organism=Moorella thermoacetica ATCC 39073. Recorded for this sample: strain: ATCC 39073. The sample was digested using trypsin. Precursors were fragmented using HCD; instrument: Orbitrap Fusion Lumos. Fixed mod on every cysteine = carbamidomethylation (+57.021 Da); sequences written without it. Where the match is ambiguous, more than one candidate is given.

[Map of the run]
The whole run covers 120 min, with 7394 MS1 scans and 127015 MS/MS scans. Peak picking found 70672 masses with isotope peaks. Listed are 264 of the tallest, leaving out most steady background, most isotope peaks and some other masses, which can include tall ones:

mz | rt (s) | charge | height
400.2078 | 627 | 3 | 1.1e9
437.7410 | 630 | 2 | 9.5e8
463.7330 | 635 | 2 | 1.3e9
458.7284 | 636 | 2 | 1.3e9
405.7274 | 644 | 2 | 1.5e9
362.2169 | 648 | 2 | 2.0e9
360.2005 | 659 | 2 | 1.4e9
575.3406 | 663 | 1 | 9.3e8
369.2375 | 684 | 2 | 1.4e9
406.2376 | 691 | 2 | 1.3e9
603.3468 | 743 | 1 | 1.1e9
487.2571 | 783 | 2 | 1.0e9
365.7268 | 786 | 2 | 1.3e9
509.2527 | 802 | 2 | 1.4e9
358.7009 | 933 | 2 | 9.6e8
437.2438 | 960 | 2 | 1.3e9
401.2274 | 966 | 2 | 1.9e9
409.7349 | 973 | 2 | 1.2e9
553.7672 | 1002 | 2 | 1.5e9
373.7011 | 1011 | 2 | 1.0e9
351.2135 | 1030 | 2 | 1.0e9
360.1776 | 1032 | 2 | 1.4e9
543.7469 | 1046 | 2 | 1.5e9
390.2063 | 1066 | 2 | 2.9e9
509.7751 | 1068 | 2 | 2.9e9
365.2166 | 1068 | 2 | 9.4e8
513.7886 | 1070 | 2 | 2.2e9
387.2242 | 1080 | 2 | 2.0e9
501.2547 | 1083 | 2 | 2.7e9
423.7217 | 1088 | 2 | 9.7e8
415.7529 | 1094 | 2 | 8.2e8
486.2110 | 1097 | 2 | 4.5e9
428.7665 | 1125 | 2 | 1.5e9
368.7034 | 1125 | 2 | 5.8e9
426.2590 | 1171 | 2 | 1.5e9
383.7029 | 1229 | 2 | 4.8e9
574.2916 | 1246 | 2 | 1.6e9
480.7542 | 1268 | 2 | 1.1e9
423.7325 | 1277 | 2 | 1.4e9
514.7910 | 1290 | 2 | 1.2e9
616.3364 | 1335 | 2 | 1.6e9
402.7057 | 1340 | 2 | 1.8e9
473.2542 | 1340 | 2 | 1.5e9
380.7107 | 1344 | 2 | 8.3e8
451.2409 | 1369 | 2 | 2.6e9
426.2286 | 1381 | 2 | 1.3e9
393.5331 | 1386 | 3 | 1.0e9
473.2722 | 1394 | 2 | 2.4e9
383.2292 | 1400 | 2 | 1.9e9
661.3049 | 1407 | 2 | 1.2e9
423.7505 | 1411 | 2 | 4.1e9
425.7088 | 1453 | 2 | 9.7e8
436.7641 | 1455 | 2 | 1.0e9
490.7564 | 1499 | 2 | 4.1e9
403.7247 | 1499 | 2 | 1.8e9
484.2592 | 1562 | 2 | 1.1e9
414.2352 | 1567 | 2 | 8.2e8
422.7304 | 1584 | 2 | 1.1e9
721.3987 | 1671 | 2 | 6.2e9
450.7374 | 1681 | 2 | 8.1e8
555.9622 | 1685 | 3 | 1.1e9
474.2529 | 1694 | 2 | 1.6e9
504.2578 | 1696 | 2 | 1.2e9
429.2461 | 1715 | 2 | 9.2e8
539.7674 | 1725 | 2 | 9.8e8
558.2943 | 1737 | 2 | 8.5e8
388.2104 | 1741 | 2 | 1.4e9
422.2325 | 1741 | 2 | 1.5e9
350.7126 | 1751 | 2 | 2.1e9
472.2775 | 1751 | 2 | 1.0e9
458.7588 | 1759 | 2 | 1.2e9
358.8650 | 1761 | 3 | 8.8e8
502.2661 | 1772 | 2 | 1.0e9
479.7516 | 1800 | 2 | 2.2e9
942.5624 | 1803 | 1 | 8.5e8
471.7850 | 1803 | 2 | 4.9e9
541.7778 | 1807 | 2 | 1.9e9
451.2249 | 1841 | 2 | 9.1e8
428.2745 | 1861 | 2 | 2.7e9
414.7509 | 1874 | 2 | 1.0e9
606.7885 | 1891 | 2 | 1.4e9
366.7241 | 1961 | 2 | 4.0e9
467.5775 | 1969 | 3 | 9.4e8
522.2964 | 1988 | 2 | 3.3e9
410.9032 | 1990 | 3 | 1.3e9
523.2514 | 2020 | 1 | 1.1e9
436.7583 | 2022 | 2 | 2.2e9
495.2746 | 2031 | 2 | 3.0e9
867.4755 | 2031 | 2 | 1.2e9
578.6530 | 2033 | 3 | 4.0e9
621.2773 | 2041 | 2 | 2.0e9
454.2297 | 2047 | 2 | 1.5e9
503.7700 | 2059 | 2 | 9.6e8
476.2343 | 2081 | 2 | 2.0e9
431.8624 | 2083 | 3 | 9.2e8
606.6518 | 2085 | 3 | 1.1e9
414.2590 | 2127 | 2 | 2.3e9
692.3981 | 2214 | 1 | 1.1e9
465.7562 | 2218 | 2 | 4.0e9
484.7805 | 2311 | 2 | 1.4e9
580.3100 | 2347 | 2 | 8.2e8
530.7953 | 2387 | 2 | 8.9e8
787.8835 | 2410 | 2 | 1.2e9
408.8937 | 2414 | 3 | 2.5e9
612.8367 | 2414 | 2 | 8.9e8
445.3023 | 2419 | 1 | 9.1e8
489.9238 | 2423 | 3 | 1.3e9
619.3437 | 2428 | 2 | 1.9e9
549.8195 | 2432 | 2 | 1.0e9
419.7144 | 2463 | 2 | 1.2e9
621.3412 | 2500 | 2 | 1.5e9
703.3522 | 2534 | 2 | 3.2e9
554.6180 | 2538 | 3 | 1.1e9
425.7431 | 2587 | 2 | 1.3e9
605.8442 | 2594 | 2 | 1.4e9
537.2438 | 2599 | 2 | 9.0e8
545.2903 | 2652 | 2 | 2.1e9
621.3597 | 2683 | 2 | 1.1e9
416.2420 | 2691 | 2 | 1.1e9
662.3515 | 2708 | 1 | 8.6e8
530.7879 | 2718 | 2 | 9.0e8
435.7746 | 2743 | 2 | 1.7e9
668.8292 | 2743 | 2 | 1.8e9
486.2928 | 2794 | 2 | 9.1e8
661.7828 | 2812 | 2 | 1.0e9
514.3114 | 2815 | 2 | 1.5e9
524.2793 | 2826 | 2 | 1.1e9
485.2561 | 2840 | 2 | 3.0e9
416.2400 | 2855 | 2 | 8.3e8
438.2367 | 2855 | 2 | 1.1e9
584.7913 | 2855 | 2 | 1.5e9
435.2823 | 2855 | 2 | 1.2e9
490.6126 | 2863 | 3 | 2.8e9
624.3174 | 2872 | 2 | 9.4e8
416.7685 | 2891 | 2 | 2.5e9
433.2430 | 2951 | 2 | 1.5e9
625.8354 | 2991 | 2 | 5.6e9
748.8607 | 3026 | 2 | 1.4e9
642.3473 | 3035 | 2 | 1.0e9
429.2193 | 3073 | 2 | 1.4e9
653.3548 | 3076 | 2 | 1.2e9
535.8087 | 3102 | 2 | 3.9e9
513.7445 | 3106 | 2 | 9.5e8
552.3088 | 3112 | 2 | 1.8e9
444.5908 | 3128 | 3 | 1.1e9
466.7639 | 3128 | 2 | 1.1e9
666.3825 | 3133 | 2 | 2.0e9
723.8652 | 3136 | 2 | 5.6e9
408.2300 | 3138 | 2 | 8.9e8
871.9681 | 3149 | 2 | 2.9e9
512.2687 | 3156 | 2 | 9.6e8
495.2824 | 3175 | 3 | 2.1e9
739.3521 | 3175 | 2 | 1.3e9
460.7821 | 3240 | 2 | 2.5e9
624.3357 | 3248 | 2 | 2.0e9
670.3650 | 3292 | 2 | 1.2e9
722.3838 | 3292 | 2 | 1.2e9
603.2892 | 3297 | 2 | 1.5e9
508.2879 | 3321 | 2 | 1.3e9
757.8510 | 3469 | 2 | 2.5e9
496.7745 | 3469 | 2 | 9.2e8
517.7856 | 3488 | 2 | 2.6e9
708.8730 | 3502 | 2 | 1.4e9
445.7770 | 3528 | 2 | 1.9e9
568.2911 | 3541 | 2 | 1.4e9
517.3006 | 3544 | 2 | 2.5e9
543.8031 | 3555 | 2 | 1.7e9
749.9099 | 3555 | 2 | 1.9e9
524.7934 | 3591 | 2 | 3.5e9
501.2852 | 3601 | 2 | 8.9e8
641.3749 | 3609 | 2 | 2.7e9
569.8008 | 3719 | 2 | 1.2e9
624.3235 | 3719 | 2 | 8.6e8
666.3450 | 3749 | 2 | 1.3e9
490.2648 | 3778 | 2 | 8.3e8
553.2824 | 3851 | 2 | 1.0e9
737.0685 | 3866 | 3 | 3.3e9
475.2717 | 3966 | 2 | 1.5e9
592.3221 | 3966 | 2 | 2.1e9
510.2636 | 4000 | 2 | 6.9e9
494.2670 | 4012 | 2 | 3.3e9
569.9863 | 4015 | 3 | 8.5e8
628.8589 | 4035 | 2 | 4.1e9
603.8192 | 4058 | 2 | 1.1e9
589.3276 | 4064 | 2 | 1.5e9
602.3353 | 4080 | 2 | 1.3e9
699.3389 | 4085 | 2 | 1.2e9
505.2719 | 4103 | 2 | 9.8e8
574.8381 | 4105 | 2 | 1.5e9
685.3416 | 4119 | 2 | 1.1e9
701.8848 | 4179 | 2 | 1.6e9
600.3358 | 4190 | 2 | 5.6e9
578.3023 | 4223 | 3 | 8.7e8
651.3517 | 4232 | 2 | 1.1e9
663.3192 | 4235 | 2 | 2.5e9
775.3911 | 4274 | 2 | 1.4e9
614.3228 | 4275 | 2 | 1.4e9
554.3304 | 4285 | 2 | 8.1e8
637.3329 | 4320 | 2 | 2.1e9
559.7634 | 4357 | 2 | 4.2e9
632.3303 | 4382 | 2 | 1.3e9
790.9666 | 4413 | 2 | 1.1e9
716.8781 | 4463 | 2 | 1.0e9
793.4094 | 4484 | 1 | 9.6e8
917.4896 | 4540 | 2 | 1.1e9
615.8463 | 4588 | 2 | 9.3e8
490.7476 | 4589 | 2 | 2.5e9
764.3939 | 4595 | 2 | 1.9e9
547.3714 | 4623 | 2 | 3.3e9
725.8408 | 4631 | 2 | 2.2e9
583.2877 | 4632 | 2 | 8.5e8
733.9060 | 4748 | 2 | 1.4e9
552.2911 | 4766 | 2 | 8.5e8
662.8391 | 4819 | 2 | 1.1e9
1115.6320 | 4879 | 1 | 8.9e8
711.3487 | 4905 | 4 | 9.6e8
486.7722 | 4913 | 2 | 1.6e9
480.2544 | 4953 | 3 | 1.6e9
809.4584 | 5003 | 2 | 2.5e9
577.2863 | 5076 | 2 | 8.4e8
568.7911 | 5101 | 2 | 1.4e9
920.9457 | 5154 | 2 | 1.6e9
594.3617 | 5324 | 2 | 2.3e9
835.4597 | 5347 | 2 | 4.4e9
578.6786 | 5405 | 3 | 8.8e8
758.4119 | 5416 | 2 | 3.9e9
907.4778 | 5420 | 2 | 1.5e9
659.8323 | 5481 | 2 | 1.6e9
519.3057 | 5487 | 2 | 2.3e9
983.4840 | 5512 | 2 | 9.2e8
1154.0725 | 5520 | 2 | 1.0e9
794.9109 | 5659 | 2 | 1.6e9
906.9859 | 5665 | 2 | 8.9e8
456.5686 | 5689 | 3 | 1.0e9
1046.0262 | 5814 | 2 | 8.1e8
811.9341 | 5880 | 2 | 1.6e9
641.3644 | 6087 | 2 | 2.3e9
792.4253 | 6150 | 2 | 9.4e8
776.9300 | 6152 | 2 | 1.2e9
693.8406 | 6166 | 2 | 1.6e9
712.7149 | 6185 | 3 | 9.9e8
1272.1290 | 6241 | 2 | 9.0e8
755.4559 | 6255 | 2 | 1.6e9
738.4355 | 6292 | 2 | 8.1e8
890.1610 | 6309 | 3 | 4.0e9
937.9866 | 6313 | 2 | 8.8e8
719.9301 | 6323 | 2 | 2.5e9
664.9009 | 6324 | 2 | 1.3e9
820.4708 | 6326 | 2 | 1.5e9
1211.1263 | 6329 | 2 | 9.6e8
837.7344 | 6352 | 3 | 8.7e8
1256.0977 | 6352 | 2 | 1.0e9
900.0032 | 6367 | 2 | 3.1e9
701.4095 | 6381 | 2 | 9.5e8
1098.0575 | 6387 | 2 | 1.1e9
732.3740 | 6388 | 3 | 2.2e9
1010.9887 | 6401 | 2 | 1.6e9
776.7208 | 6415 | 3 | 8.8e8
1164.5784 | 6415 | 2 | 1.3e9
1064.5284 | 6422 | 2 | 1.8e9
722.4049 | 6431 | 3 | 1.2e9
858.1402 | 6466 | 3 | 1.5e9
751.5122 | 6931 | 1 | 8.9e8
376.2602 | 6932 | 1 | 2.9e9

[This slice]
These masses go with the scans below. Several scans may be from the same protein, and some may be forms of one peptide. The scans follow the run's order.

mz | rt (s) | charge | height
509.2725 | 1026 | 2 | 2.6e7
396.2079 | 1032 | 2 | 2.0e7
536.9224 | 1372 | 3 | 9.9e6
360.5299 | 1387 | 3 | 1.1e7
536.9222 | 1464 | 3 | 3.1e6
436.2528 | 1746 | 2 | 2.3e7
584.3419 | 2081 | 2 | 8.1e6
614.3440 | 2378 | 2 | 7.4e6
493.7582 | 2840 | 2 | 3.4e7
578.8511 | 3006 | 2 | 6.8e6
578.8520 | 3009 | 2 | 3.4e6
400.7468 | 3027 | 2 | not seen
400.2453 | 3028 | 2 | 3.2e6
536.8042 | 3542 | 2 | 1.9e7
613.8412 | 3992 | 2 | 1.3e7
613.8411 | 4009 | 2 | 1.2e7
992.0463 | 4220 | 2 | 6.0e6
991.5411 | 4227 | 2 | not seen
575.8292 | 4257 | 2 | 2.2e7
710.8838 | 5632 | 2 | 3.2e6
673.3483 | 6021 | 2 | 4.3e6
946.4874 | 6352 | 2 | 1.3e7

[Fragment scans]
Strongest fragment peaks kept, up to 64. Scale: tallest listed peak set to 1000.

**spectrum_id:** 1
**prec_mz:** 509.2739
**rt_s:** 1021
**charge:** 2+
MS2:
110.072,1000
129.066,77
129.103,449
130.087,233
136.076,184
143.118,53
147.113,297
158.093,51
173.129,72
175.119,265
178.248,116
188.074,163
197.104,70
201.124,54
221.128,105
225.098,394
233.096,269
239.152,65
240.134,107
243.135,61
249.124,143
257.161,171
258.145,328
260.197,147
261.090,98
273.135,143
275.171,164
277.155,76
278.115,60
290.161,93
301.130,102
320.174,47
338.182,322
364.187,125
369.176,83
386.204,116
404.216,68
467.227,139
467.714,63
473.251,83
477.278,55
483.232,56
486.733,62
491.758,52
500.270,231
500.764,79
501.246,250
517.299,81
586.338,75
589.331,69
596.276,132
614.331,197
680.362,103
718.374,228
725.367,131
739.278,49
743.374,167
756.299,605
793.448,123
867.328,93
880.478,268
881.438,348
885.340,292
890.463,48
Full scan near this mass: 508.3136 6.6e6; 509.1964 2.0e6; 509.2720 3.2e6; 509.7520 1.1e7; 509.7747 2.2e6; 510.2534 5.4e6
Assignments: 147.113 = y1; 275.171 = y2; 404.216 = y3; 517.299 = y4; 680.362 = y5; 793.448 = y6; 880.478 = y7; 225.098 = b2; 338.182 = b3; 501.246 = b4; 614.331 = b5; 743.374 = b6; 129.103 = y1-18; 130.087 = y1-17; 257.161 = y2-18; 258.145 = y2-17; 386.204 = y3-18; 320.174 = b3-18; 483.232 = b4-18; 725.367 = b6-18; 197.104 = a2; 473.251 = a4; 586.338 = a5; 500.270 = parent-18(2+); 500.764 = parent-17(2+); 173.129 = internal SL-28; 201.124 = internal SL; 243.135 = internal LE; 277.155 = internal LY; 364.187 = internal SLY; 110.072 = Imm-H; 136.076 = Imm-Y
Best candidate: HSLYLEQK (confidence 99%)
Protein: Flagellar biosynthesis protein FlhF (Moth_0791, Q2RKD0)

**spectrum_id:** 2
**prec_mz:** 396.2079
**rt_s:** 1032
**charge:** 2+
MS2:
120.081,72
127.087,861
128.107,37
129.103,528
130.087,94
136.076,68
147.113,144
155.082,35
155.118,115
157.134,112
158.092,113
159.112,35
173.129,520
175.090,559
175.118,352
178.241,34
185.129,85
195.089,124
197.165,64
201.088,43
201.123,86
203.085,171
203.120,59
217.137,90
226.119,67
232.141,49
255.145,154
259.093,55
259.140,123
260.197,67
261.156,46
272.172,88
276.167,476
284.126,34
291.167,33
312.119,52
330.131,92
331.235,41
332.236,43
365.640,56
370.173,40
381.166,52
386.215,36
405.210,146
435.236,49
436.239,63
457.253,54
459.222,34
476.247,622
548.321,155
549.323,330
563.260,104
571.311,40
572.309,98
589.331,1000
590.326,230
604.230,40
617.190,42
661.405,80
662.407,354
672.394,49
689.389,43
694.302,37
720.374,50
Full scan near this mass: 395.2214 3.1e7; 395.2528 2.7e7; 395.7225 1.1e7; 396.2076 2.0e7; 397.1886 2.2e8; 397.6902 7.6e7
Assignments: 175.118 = y1; 276.167 = y2; 405.210 = y3; 476.247 = y4; 589.331 = y5; 720.374 = y6; 203.085 = b2; 158.092 = y1-17; 259.140 = y2-17; 459.222 = y4-17; 572.309 = y5-17; 175.090 = a2
Best candidate: AMLAETR (confidence 99%)
Protein: Flagellar biosynthesis protein FlhF (Moth_0791, Q2RKD0)

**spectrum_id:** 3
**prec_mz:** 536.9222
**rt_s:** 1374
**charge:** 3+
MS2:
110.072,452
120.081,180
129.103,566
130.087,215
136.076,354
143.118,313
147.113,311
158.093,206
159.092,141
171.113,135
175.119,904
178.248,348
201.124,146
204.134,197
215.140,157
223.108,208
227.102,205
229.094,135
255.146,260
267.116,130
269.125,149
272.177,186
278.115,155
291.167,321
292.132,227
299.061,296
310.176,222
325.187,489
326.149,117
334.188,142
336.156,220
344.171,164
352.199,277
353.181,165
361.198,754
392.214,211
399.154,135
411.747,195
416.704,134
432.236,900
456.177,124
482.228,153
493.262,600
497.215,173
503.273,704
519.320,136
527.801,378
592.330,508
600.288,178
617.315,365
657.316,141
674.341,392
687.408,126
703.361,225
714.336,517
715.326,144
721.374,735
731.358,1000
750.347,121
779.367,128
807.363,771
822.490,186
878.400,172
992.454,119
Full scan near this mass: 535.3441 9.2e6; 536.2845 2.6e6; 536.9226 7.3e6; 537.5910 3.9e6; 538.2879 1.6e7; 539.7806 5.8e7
Assignments: 175.119 = y1; 361.198 = y2; 432.236 = y3; 503.273 = y4; 617.315 = y5; 674.341 = y6; 731.358 = y7; 215.140 = b2; 352.199 = b3; 750.347 = b7; 807.363 = b8; 878.400 = b9; 992.454 = b11; 158.093 = y1-17; 344.171 = y2-17; 600.288 = y5-17; 657.316 = y6-17; 714.336 = y7-17; 334.188 = b3-18; 779.367 = a8; 227.102 = internal PE; 229.094 = internal GGN; 399.154 = internal PEGD; 456.177 = internal PEGDG; 110.072 = Imm-H; 159.092 = Imm-W
Best candidate: LTHPEGDGAGGNAAWR (confidence 99%)
Protein: Flagellar biosynthesis protein FlhF (Moth_0791, Q2RKD0)

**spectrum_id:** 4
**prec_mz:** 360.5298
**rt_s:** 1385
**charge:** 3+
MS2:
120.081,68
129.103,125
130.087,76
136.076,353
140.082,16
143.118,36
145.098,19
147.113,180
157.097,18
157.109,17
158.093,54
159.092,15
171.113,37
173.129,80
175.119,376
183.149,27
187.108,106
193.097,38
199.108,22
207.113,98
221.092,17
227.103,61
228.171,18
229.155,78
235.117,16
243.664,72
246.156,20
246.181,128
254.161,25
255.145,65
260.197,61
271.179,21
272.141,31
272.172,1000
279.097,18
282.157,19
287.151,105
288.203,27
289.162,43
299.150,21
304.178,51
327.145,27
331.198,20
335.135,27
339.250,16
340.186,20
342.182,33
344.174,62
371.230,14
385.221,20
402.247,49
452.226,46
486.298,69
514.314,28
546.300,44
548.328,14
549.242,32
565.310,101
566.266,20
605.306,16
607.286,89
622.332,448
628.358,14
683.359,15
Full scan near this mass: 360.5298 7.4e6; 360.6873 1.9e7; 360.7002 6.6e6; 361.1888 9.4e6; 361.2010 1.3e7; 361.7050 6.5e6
Assignments: 175.119 = y1; 289.162 = y2; 452.226 = y3; 566.266 = y4; 304.178 = b2; 514.314 = b4; 628.358 = b5; 157.109 = y1-18; 158.093 = y1-17; 549.242 = y4-17; 287.151 = b2-17; 120.081 = Imm-F; 136.076 = Imm-Y
Best candidate: FRPLNYNR (confidence 99%)
Protein: Flagellar biosynthesis protein FlhF (Moth_0791, Q2RKD0)

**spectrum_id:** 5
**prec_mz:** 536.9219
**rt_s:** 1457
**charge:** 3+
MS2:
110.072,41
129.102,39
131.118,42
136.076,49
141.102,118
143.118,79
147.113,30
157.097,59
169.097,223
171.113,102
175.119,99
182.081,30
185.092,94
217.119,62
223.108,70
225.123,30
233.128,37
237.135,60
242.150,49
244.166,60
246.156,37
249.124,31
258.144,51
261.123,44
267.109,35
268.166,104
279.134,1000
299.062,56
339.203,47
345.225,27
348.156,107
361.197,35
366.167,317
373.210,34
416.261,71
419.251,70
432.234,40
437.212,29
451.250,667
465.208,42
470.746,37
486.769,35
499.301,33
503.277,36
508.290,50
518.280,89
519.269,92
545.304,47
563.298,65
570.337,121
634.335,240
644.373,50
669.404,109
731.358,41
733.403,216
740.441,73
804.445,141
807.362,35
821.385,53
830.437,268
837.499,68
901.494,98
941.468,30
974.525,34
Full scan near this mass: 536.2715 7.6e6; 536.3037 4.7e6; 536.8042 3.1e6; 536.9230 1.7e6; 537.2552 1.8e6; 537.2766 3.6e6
The same precursor as scan 3. The peaks in common include scan 3's b8, y1, y2, y3, y4 and y7.
Assignments: 175.119 = y1; 361.197 = y2; 432.234 = y3; 503.277 = y4; 731.358 = y7; 807.362 = b8; 110.072 = Imm-H
Best candidate: LTHPEGDGAGGNAAWR (confidence 90%)
Protein: Flagellar biosynthesis protein FlhF (Moth_0791, Q2RKD0)
Probably mixed in: VAPAVAM(ox)AVAR/2 at m/z 536.30, with 171.113 = b2; 246.156 = y2; 268.166 = b3; 339.203 = b4; 345.225 = y3; 416.261 = y4; 563.298 = y5; 634.335 = y6; 733.403 = y7; 901.494 = y9

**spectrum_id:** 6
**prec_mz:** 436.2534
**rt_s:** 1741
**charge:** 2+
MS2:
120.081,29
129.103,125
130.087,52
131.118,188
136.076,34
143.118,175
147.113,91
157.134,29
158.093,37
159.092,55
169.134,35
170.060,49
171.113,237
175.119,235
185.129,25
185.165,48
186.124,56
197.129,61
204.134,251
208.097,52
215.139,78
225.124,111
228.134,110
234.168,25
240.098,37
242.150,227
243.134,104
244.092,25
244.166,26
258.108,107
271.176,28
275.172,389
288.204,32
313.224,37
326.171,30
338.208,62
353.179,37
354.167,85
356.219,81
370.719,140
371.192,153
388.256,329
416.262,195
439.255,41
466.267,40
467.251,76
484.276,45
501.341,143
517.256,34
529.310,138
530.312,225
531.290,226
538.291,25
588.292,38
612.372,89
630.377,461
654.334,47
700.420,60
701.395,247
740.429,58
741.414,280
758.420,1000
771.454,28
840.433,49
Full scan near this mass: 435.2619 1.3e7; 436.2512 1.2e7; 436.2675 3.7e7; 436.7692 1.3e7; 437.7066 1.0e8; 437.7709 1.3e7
Assignments: 175.119 = y1; 288.204 = y2; 416.262 = y3; 531.290 = y4; 701.395 = y6; 758.420 = y7; 171.113 = b2; 242.150 = b3; 158.093 = y1-17; 271.176 = y2-17; 143.118 = a2; 228.134 = internal GAV
Best candidate: IGAVDQLR (confidence 99%)
Protein: Flagellar biosynthesis protein FlhF (Moth_0791, Q2RKD0)
Probably mixed in: IQEILAGK/2 at m/z 436.27, with 147.113 = y1; 204.134 = y2; 275.172 = y3; 371.192 = b3; 388.256 = y4; 484.276 = b4; 501.341 = y5

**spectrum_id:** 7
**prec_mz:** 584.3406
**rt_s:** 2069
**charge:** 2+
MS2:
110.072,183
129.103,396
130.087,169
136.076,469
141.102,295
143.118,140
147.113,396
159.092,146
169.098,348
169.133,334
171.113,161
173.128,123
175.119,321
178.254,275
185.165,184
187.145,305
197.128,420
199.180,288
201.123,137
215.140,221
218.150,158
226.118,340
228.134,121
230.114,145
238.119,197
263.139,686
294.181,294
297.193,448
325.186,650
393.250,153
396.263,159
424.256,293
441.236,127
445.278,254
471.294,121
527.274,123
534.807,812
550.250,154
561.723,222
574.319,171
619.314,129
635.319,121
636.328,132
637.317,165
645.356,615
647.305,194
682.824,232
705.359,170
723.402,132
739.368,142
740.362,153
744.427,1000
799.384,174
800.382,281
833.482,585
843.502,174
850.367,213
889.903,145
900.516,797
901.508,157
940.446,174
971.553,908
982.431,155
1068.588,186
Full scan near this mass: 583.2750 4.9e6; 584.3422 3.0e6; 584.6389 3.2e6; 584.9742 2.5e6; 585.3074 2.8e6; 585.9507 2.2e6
Assignments: 147.113 = y1; 218.150 = y2; 445.278 = y4; 574.319 = y5; 645.356 = y6; 744.427 = y7; 843.502 = y8; 900.516 = y9; 971.553 = y10; 534.807 = y11(2+); 197.128 = b2; 325.186 = b4; 424.256 = b5; 723.402 = b8; 129.103 = y1-18; 130.087 = y1-17; 201.123 = y2-17; 169.133 = a2; 297.193 = a4; 396.263 = a5; 141.102 = internal PA-28; 143.118 = internal VA-28; 169.098 = internal PA; 171.113 = internal VA; 226.118 = internal PAG; 228.134 = internal VQ
Best candidate: VPAGVVAEVQAK (confidence 99%)
Protein: Transcriptional modulator of MazE/toxin, MazF (Moth_1021, Q2RJQ4)

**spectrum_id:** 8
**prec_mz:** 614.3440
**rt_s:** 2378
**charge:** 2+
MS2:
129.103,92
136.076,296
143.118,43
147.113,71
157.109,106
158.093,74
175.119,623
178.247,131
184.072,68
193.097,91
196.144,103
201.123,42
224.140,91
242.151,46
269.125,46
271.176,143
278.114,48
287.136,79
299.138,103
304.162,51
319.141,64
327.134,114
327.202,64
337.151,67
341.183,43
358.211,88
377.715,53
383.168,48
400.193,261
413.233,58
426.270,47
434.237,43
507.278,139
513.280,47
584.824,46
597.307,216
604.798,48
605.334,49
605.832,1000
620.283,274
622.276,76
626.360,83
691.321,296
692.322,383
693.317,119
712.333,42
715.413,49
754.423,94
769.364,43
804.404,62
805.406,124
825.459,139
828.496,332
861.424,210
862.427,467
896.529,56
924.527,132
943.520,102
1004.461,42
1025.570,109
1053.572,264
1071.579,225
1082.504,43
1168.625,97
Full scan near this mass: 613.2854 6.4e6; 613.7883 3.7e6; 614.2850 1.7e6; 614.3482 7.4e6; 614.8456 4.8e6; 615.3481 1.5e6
Assignments: 175.119 = y1; 304.162 = y2; 715.413 = y6; 358.211 = y6(2+); 828.496 = y7; 943.520 = y8; 1071.579 = y9; 400.193 = b3; 513.280 = b4; 626.360 = b5; 754.423 = b6; 377.715 = b6(2+); 825.459 = b7; 413.233 = b7(2+); 924.527 = b8; 1053.572 = b9; 157.109 = y1-18; 158.093 = y1-17; 287.136 = y2-17; 383.168 = b3-17; 896.529 = a8; 1025.570 = a9; 605.334 = parent-18(2+); 605.832 = parent-17(2+); 242.151 = internal LQ; 426.270 = internal LLQA
Best candidate: RQDLLQAVER (confidence 99%)
Protein: Flagellar biosynthesis protein FlhF (Moth_0791, Q2RKD0)
Probably mixed in: GSGYGLAGMQER/2 at m/z 613.29, with 620.283 = y5; 691.321 = y6; 804.404 = y7; 861.424 = y8

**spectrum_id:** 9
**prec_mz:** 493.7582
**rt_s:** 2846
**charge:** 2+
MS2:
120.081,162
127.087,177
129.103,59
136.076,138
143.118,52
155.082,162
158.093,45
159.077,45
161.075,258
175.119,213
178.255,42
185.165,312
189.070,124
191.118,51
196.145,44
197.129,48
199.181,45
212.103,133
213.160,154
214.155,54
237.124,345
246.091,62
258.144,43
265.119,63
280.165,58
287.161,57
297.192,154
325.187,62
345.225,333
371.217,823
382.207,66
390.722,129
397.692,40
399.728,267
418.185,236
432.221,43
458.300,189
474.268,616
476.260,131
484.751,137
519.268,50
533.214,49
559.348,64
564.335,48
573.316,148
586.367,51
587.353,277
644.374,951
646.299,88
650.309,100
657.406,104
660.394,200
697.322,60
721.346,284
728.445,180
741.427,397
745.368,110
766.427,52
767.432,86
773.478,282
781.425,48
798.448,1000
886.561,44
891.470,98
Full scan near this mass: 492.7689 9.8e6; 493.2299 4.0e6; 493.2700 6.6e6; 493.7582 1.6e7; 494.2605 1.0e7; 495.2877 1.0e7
Assignments: 175.119 = y1; 345.225 = y3; 474.268 = y4; 587.353 = y5; 644.374 = y6; 741.427 = y7; 371.217 = y7(2+); 798.448 = y8; 399.728 = y8(2+); 189.070 = b2; 246.091 = b3; 158.093 = y1-17; 781.425 = y8-17; 390.722 = y8-18(2+); 161.075 = a2; 484.751 = parent-18(2+); 127.087 = internal GP-28; 155.082 = internal GP; 212.103 = internal GPG; 325.187 = internal GPGL
Best candidate: GMGPGLEGLR (confidence 99%)
Protein: Flagellar biosynthesis protein FlhF (Moth_0791, Q2RKD0)
Probably mixed in: VLITTPTIK/2 at m/z 493.32, with 213.160 = b2; 458.300 = y4; 559.348 = y5; 660.394 = y6; 773.478 = y7; 886.561 = y8

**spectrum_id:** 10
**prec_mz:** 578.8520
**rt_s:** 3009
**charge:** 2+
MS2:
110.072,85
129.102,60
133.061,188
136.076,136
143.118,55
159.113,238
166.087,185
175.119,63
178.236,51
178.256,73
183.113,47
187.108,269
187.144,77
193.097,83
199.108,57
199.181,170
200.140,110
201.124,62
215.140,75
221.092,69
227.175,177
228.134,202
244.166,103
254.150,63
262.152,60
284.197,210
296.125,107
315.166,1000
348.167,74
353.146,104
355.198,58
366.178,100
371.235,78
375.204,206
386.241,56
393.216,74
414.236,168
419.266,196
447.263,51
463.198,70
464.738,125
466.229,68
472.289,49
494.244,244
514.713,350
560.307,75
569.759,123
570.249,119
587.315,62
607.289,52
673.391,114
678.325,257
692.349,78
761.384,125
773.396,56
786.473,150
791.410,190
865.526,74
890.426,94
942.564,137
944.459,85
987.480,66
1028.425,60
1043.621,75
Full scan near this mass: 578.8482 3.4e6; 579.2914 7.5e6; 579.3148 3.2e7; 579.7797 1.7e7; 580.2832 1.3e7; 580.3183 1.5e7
Assignments: 560.307 = y5; 673.391 = y6; 786.473 = y7; 942.564 = y9; 1043.621 = y10; 215.140 = b2; 371.235 = b4; 129.102 = y1-18; 254.150 = b3-18; 187.144 = a2; 244.166 = a3
Best candidate: ITGVILADQVK (confidence 90%)
Protein: Transcriptional modulator of MazE/toxin, MazF (Moth_1021, Q2RJQ4)
Probably mixed in: VNGNWDSLPR/2 at m/z 579.29, with 175.119 = y1; 472.289 = y4; 587.315 = y5; 773.396 = y6; 944.459 = y8

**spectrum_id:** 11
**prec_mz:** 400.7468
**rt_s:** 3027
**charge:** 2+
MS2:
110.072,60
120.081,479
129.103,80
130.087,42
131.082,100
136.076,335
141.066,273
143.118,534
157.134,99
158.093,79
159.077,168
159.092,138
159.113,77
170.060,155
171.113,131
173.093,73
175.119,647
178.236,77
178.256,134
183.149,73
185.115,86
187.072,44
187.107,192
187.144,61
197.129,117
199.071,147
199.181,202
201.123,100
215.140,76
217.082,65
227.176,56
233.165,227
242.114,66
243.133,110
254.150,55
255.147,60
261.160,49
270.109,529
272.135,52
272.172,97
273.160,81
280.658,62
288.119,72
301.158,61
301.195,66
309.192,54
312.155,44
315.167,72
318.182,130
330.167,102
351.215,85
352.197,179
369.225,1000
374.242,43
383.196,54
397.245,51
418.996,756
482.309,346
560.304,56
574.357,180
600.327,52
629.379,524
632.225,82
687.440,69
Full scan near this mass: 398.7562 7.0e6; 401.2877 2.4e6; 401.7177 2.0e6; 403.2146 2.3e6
Assignments: 175.119 = y1; 272.172 = y2; 369.225 = y3; 482.309 = y4; 629.379 = y5; 171.113 = b2; 318.182 = b3; 158.093 = y1-17; 255.147 = y2-17; 351.215 = y3-18; 352.197 = y3-17; 143.118 = a2; 233.165 = internal LF-28; 261.160 = internal LF; 374.242 = internal LFL; 120.081 = Imm-F
Best candidate: GLFLPPR with an M+1 precursor (confidence 85%) or GIFIPPR with an M+1 precursor (confidence 10%)
I/L variants: identical fragment masses.
Protein: Flagellar biosynthesis protein FlhF (Moth_0791, Q2RKD0)

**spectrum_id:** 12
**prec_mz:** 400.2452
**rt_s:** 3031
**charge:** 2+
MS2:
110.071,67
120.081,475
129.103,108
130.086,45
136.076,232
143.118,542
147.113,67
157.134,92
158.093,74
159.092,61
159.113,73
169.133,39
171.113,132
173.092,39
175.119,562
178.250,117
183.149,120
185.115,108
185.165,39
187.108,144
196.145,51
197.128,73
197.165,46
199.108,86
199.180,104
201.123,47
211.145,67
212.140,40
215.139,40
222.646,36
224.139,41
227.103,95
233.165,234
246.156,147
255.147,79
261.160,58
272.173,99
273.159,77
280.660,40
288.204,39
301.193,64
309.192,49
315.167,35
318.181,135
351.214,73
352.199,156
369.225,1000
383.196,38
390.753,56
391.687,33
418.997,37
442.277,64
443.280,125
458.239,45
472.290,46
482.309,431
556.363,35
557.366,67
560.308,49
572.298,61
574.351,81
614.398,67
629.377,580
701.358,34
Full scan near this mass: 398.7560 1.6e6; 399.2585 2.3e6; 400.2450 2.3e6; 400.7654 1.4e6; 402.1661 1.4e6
Assignments: 175.119 = y1; 272.173 = y2; 369.225 = y3; 482.309 = y4; 629.377 = y5; 171.113 = b2; 318.181 = b3; 158.093 = y1-17; 255.147 = y2-17; 351.214 = y3-18; 352.199 = y3-17; 143.118 = a2; 183.149 = internal LP-28; 211.145 = internal LP; 233.165 = internal LF-28; 261.160 = internal LF; 120.081 = Imm-F
Best candidate: GLFLPPR (confidence 95%)
Protein: Flagellar biosynthesis protein FlhF (Moth_0791, Q2RKD0)

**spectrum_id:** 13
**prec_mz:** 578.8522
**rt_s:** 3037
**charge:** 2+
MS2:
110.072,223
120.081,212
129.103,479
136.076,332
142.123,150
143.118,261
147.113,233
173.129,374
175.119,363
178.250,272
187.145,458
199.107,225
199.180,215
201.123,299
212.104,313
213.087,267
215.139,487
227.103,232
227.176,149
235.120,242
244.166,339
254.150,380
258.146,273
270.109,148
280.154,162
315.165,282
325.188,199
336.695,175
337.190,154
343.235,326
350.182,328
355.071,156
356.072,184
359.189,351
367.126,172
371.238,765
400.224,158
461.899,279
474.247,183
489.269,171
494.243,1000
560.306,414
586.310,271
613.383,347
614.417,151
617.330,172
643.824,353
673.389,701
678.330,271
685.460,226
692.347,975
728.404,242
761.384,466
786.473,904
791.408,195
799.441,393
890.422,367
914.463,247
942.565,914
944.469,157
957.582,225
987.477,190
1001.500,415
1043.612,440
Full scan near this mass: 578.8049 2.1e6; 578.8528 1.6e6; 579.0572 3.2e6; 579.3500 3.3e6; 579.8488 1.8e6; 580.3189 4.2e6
The same precursor as scan 10 and at about the same time. Recurring here: scan 10's b2, y5, y6, y7, y9 and y10.
Assignments: 147.113 = y1; 489.269 = y4; 560.306 = y5; 673.389 = y6; 786.473 = y7; 942.565 = y9; 1043.612 = y10; 215.139 = b2; 129.103 = y1-18; 254.150 = b3-18; 187.145 = a2; 244.166 = a3; 258.146 = internal TGV
Best candidate: ITGVILADQVK (confidence 99%)
Protein: Transcriptional modulator of MazE/toxin, MazF (Moth_1021, Q2RJQ4)
Probably mixed in: LPNIPHASVPDGLSDADNKPVR/4 at m/z 578.81, with 175.119 = y1; 325.188 = b3; 371.238 = y3; 613.383 = y5; 728.404 = y6; 799.441 = y7; 1001.500 = y9

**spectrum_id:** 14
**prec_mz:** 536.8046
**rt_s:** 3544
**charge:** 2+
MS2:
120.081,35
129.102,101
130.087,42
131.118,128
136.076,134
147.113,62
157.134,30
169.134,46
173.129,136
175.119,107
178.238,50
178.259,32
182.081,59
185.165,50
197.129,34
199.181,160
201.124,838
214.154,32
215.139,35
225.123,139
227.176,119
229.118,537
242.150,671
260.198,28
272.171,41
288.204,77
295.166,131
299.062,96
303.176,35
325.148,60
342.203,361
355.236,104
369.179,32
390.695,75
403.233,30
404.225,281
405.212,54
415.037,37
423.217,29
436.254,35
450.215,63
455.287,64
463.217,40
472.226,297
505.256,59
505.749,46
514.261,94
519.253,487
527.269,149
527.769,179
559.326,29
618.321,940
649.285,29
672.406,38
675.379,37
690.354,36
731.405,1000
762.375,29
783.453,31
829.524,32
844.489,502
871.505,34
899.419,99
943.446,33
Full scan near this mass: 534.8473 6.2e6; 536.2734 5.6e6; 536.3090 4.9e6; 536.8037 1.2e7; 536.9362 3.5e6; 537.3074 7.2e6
Assignments: 175.119 = y1; 303.176 = y3; 404.225 = y4; 519.253 = y5; 618.321 = y6; 731.405 = y7; 844.489 = y8; 229.118 = b2; 342.203 = b3; 455.287 = b4; 201.124 = a2; 199.181 = internal II-28; 227.176 = internal II
Best candidate: DIILVDTAGR (confidence 99%)
Protein: Flagellar biosynthesis protein FlhF (Moth_0791, Q2RKD0)

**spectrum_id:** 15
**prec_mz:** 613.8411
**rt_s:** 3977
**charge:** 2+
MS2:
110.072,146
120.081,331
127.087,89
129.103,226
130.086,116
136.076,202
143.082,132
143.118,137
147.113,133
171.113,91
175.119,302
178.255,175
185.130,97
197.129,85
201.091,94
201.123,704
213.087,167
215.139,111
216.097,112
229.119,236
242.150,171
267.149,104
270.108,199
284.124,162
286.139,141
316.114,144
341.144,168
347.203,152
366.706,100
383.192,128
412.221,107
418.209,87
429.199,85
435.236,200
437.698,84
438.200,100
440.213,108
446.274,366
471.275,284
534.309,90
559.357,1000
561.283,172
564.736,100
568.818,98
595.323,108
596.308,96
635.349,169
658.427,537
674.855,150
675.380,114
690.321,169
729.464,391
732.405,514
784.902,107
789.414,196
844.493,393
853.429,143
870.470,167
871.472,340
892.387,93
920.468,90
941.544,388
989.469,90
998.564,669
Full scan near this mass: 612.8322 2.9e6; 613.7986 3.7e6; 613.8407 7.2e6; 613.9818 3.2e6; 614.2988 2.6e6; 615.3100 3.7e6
Assignments: 175.119 = y1; 347.203 = y3; 446.274 = y4; 559.357 = y5; 658.427 = y6; 729.464 = y7; 844.493 = y8; 941.544 = y9; 471.275 = y9(2+); 998.564 = y10; 229.119 = b2; 286.139 = b3; 383.192 = b4; 201.123 = a2; 143.118 = internal LG-28; 171.113 = internal LG; 213.087 = internal PD; 270.108 = internal GPD; 284.124 = internal PDA; 341.144 = internal GPDA
Best candidate: DLGPDAVIVATR (confidence 99%)
Protein: Flagellar biosynthesis protein FlhF (Moth_0791, Q2RKD0)
Probably mixed in: KFGVEVEMSTPTVPYR/3 at m/z 613.98, with 435.236 = y3; 635.349 = y5; 732.405 = y6; 789.414 = b7

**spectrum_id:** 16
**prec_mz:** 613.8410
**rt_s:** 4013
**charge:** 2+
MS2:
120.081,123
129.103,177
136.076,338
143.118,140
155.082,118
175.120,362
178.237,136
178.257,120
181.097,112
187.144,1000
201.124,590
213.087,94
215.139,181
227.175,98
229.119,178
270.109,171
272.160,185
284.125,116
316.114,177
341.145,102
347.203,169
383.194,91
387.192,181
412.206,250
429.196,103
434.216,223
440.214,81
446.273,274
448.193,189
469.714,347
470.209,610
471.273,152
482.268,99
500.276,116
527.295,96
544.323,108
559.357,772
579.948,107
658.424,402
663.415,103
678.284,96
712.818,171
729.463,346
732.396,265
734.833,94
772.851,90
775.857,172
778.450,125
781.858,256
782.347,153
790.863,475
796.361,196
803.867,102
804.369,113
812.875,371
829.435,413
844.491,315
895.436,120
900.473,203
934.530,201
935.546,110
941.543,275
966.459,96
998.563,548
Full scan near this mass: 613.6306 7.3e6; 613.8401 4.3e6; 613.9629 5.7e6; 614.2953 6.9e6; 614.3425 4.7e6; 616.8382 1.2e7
The same precursor as scan 15. The peaks in common include that scan's y4, y5, y6, y7, y8, y9, y9(2+) and y10.
Assignments: 175.120 = y1; 347.203 = y3; 446.273 = y4; 559.357 = y5; 658.424 = y6; 729.463 = y7; 844.491 = y8; 941.543 = y9; 471.273 = y9(2+); 998.563 = y10; 229.119 = b2; 383.194 = b4; 201.124 = a2; 270.109 = internal GPD; 272.160 = internal VAT; 284.125 = internal PDA; 341.145 = internal GPDA
Best candidate: DLGPDAVIVATR (confidence 99%)
Protein: Flagellar biosynthesis protein FlhF (Moth_0791, Q2RKD0)

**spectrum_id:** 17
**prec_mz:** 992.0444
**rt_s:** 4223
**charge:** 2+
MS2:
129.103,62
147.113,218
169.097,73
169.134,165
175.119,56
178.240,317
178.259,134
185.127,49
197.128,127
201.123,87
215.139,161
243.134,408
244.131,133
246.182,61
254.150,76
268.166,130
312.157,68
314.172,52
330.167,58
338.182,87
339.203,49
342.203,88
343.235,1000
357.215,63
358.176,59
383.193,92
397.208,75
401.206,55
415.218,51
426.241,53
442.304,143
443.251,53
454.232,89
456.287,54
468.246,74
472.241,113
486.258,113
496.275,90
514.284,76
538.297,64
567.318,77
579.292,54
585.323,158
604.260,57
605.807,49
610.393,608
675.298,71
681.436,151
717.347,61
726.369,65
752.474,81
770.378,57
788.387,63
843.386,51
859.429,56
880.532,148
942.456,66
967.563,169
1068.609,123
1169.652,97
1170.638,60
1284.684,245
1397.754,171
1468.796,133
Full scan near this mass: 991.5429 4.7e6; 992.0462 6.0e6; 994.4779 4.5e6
Assignments: 147.113 = y1; 246.182 = y2; 343.235 = y3; 442.304 = y4; 610.393 = y6; 681.436 = y7; 752.474 = y8; 880.532 = y10; 967.563 = y11; 1068.609 = y12; 1169.652 = y13; 1284.684 = y14; 1397.754 = y15; 1468.796 = y16; 243.134 = b2; 342.203 = b3; 443.251 = b4; 514.284 = b5; 585.323 = b6; 129.103 = y1-18; 496.275 = b5-18; 567.318 = b6-18; 215.139 = a2; 169.097 = internal AP; 169.134 = internal VP-28; 185.127 = internal AL; 197.128 = internal VP; 201.123 = internal VT; 244.131 = internal TAA; 268.166 = internal PAV; 312.157 = internal EVT-18; 330.167 = internal EVT; 339.203 = internal APAV; 357.215 = internal TAAL; 401.206 = internal EVTA
Best candidate: LEVTAALDTTSGAAAPAVPVK with an M+1 precursor (confidence 99%)
Protein: Flagellar biosynthesis protein FlhF (Moth_0791, Q2RKD0)

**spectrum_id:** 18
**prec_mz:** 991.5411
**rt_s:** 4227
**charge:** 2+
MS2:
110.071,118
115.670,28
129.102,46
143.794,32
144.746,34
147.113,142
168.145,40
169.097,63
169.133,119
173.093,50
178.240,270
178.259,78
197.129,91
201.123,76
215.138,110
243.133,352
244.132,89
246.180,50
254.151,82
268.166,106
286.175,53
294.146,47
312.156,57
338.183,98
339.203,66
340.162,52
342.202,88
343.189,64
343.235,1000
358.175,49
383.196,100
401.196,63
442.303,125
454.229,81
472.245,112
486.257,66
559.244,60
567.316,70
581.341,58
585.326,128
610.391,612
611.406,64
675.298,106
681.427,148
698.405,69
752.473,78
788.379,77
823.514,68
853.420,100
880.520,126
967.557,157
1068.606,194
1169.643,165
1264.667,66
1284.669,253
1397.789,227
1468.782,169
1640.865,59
Assignments: 147.113 = y1; 246.180 = y2; 343.235 = y3; 442.303 = y4; 610.391 = y6; 681.427 = y7; 752.473 = y8; 823.514 = y9; 880.520 = y10; 967.557 = y11; 1068.606 = y12; 1169.643 = y13; 1284.669 = y14; 1397.789 = y15; 1468.782 = y16; 1640.865 = y18; 243.133 = b2; 342.202 = b3; 585.326 = b6; 698.405 = b7; 129.102 = y1-18; 567.316 = b6-18; 215.138 = a2; 169.097 = internal AP; 169.133 = internal VP-28; 173.093 = internal TA; 197.129 = internal VP; 201.123 = internal VT; 268.166 = internal PAV; 339.203 = internal APAV
Best candidate: LEVTAALDTTSGAAAPAVPVK (confidence 99%)
Protein: Flagellar biosynthesis protein FlhF (Moth_0791, Q2RKD0)

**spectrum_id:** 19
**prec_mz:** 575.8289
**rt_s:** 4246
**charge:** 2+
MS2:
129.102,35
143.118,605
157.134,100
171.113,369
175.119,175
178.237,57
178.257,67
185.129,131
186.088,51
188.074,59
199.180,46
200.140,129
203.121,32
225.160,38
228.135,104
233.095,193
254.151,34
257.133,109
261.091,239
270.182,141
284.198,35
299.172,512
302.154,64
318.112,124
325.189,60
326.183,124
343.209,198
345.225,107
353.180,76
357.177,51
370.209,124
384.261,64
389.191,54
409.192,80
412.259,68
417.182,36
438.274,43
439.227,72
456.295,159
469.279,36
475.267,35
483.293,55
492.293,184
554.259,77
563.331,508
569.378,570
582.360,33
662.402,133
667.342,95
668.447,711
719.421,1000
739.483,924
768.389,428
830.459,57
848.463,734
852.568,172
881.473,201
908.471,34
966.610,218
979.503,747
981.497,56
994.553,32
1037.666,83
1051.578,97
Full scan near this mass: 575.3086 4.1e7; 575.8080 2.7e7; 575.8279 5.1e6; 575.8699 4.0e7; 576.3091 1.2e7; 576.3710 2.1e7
Assignments: 175.119 = y1; 439.227 = y3; 554.259 = y4; 667.342 = y5; 768.389 = y6; 881.473 = y7; 994.553 = y8; 1051.578 = y9; 270.182 = b3; 129.102 = a2
Best candidate: VGLITLDTYR (confidence 90%)
Protein: Flagellar biosynthesis protein FlhF (Moth_0791, Q2RKD0)
Probably mixed in: IANLAVIIPAR/2 at m/z 575.87, with 185.129 = b2; 299.172 = b3; 343.209 = y3; 412.259 = b4; 456.295 = y4; 483.293 = b5; 569.378 = y5; 582.360 = b6; 668.447 = y6; 739.483 = y7; 852.568 = y8; 966.610 = y9

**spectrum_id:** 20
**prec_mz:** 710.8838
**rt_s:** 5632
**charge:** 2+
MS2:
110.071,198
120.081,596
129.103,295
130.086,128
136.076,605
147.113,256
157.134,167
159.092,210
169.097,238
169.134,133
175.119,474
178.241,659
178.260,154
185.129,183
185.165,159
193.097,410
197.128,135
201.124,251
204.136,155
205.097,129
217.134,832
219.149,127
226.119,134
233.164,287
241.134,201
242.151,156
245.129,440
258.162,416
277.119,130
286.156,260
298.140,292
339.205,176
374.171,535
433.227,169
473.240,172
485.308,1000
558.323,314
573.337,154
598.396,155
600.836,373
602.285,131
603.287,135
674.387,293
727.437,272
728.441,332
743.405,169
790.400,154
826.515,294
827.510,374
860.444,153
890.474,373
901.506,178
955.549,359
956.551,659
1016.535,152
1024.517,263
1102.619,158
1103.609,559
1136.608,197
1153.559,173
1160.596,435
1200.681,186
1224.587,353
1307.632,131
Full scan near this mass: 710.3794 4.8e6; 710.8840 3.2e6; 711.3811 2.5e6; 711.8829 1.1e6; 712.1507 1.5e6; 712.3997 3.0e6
Assignments: 147.113 = y1; 485.308 = y5; 598.396 = y6; 727.437 = y7; 826.515 = y8; 955.549 = y9; 1102.619 = y10; 129.103 = y1-18; 130.086 = y1-17; 193.097 = a2; 226.119 = internal PAG; 242.151 = internal AGL; 339.205 = internal IPAG; 374.171 = internal PFE; 473.240 = internal PFEV; 602.285 = internal PFEVE; 120.081 = Imm-F; 136.076 = Imm-Y; 603.287 = internal PFEVE M+1; 728.441 = y7 M+1; 956.551 = y9 M+1
Best candidate: GYPFEVEIPAGLK with an M+1 precursor (confidence 99%)
Protein: Transcriptional modulator of MazE/toxin, MazF (Moth_1021, Q2RJQ4)

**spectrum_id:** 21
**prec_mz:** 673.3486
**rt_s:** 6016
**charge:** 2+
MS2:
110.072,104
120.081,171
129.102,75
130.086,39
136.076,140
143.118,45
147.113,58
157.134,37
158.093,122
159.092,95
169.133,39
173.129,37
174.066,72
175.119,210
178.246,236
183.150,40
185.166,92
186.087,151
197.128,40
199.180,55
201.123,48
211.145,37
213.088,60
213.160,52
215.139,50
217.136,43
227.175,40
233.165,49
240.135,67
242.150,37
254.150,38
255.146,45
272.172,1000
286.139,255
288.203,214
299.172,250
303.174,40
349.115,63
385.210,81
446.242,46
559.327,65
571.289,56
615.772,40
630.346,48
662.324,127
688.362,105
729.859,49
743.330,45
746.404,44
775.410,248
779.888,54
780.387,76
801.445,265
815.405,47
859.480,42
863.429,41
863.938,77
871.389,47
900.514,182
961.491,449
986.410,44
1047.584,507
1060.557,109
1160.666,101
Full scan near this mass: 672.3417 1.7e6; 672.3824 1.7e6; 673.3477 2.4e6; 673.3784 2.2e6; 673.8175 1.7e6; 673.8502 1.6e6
Assignments: 175.119 = y1; 272.172 = y2; 662.324 = y5; 775.410 = y6; 961.491 = y7; 1060.557 = y8; 286.139 = b3; 385.210 = b4; 571.289 = b5; 158.093 = y1-17; 255.146 = y2-17; 185.166 = internal IV-28; 213.088 = internal DP; 213.160 = internal IV; 242.150 = internal LQ; 120.081 = Imm-F; 159.092 = Imm-W
Best candidate: GDIVWLQFDPR (confidence 99%)
Protein: Transcriptional modulator of MazE/toxin, MazF (Moth_1021, Q2RJQ4)
Probably mixed in: NAIFVLEVGDLR/2 at m/z 673.38, with 186.087 = b2; 288.203 = y2; 299.172 = b3; 446.242 = b4; 688.362 = y6; 801.445 = y7; 900.514 = y8; 1047.584 = y9; 1160.666 = y10

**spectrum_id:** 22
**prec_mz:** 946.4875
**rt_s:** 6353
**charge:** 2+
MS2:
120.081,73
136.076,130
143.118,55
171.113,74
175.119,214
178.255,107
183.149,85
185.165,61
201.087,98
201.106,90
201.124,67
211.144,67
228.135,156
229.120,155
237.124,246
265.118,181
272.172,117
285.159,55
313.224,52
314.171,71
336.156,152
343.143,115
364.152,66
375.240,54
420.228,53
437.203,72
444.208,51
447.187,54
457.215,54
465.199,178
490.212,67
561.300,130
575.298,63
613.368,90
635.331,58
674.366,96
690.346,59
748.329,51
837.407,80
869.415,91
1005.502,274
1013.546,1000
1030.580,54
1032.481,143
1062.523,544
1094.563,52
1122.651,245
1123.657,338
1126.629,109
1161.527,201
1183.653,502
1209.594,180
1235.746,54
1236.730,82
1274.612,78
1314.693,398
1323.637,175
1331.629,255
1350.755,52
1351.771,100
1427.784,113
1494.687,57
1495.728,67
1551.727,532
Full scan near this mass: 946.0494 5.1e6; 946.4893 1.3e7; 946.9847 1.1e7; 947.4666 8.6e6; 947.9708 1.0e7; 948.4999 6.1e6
Assignments: 175.119 = y1; 272.172 = y2; 575.298 = y5; 674.366 = y6; 1013.546 = y9; 1126.629 = y10; 1183.653 = y11; 1314.693 = y12; 1427.784 = y13; 265.118 = b2; 336.156 = b3; 465.199 = b4; 447.187 = b4-18; 748.329 = b7-18; 237.124 = a2; 437.203 = a4; 314.171 = internal AEI; 364.152 = internal YAE; 136.076 = Imm-Y
Best candidate: TYAEIMGLPLEVAMTPR (confidence 99%)
Protein: Flagellar biosynthesis protein FlhF (Moth_0791, Q2RKD0)

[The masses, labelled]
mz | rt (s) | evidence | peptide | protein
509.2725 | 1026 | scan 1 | HSLYLEQK | Flagellar biosynthesis protein FlhF (Q2RKD0)
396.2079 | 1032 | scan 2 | AMLAETR | Flagellar biosynthesis protein FlhF (Q2RKD0)
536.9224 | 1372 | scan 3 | LTHPEGDGAGGNAAWR | Flagellar biosynthesis protein FlhF (Q2RKD0)
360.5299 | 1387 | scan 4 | FRPLNYNR | Flagellar biosynthesis protein FlhF (Q2RKD0)
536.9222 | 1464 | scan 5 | LTHPEGDGAGGNAAWR | Flagellar biosynthesis protein FlhF (Q2RKD0)
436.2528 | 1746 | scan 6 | IGAVDQLR | Flagellar biosynthesis protein FlhF (Q2RKD0)
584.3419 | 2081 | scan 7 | VPAGVVAEVQAK | Transcriptional modulator of MazE/toxin, MazF (Q2RJQ4)
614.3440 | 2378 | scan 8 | RQDLLQAVER | Flagellar biosynthesis protein FlhF (Q2RKD0)
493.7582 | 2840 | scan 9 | GMGPGLEGLR | Flagellar biosynthesis protein FlhF (Q2RKD0)
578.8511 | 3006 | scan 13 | ITGVILADQVK | Transcriptional modulator of MazE/toxin, MazF (Q2RJQ4)
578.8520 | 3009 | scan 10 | ITGVILADQVK | Transcriptional modulator of MazE/toxin, MazF (Q2RJQ4)
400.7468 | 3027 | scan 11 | GLFLPPR with an M+1 precursor | Flagellar biosynthesis protein FlhF (Q2RKD0)
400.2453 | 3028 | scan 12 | GLFLPPR | Flagellar biosynthesis protein FlhF (Q2RKD0)
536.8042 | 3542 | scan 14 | DIILVDTAGR | Flagellar biosynthesis protein FlhF (Q2RKD0)
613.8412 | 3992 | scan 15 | DLGPDAVIVATR | Flagellar biosynthesis protein FlhF (Q2RKD0)
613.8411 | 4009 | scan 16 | DLGPDAVIVATR | Flagellar biosynthesis protein FlhF (Q2RKD0)
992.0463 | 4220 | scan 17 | LEVTAALDTTSGAAAPAVPVK with an M+1 precursor | Flagellar biosynthesis protein FlhF (Q2RKD0)
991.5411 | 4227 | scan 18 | LEVTAALDTTSGAAAPAVPVK | Flagellar biosynthesis protein FlhF (Q2RKD0)
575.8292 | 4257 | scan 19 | VGLITLDTYR | Flagellar biosynthesis protein FlhF (Q2RKD0)
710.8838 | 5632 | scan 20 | GYPFEVEIPAGLK with an M+1 precursor | Transcriptional modulator of MazE/toxin, MazF (Q2RJQ4)
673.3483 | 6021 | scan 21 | GDIVWLQFDPR | Transcriptional modulator of MazE/toxin, MazF (Q2RJQ4)
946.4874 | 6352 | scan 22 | TYAEIMGLPLEVAMTPR | Flagellar biosynthesis protein FlhF (Q2RKD0)

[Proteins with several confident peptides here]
- Scans 1, 2, 3, 4, 5, 6, 8, 9, 11, 12, 14, 15, 16, 17, 18, 19 and 22: 13 peptides of Flagellar biosynthesis protein FlhF (Moth_0791, Q2RKD0). These scans cover residues 21-32, 41-68, 101-110, 123-138, 213-255, 268-277, 283-289 and 310-327 of its 392 residues.
- Scans 7, 10, 13, 20 and 21: 4 peptides of Transcriptional modulator of MazE/toxin, MazF (Moth_1021, Q2RJQ4). These scans cover residues 13-23, 60-83 and 98-109 of its 115 residues.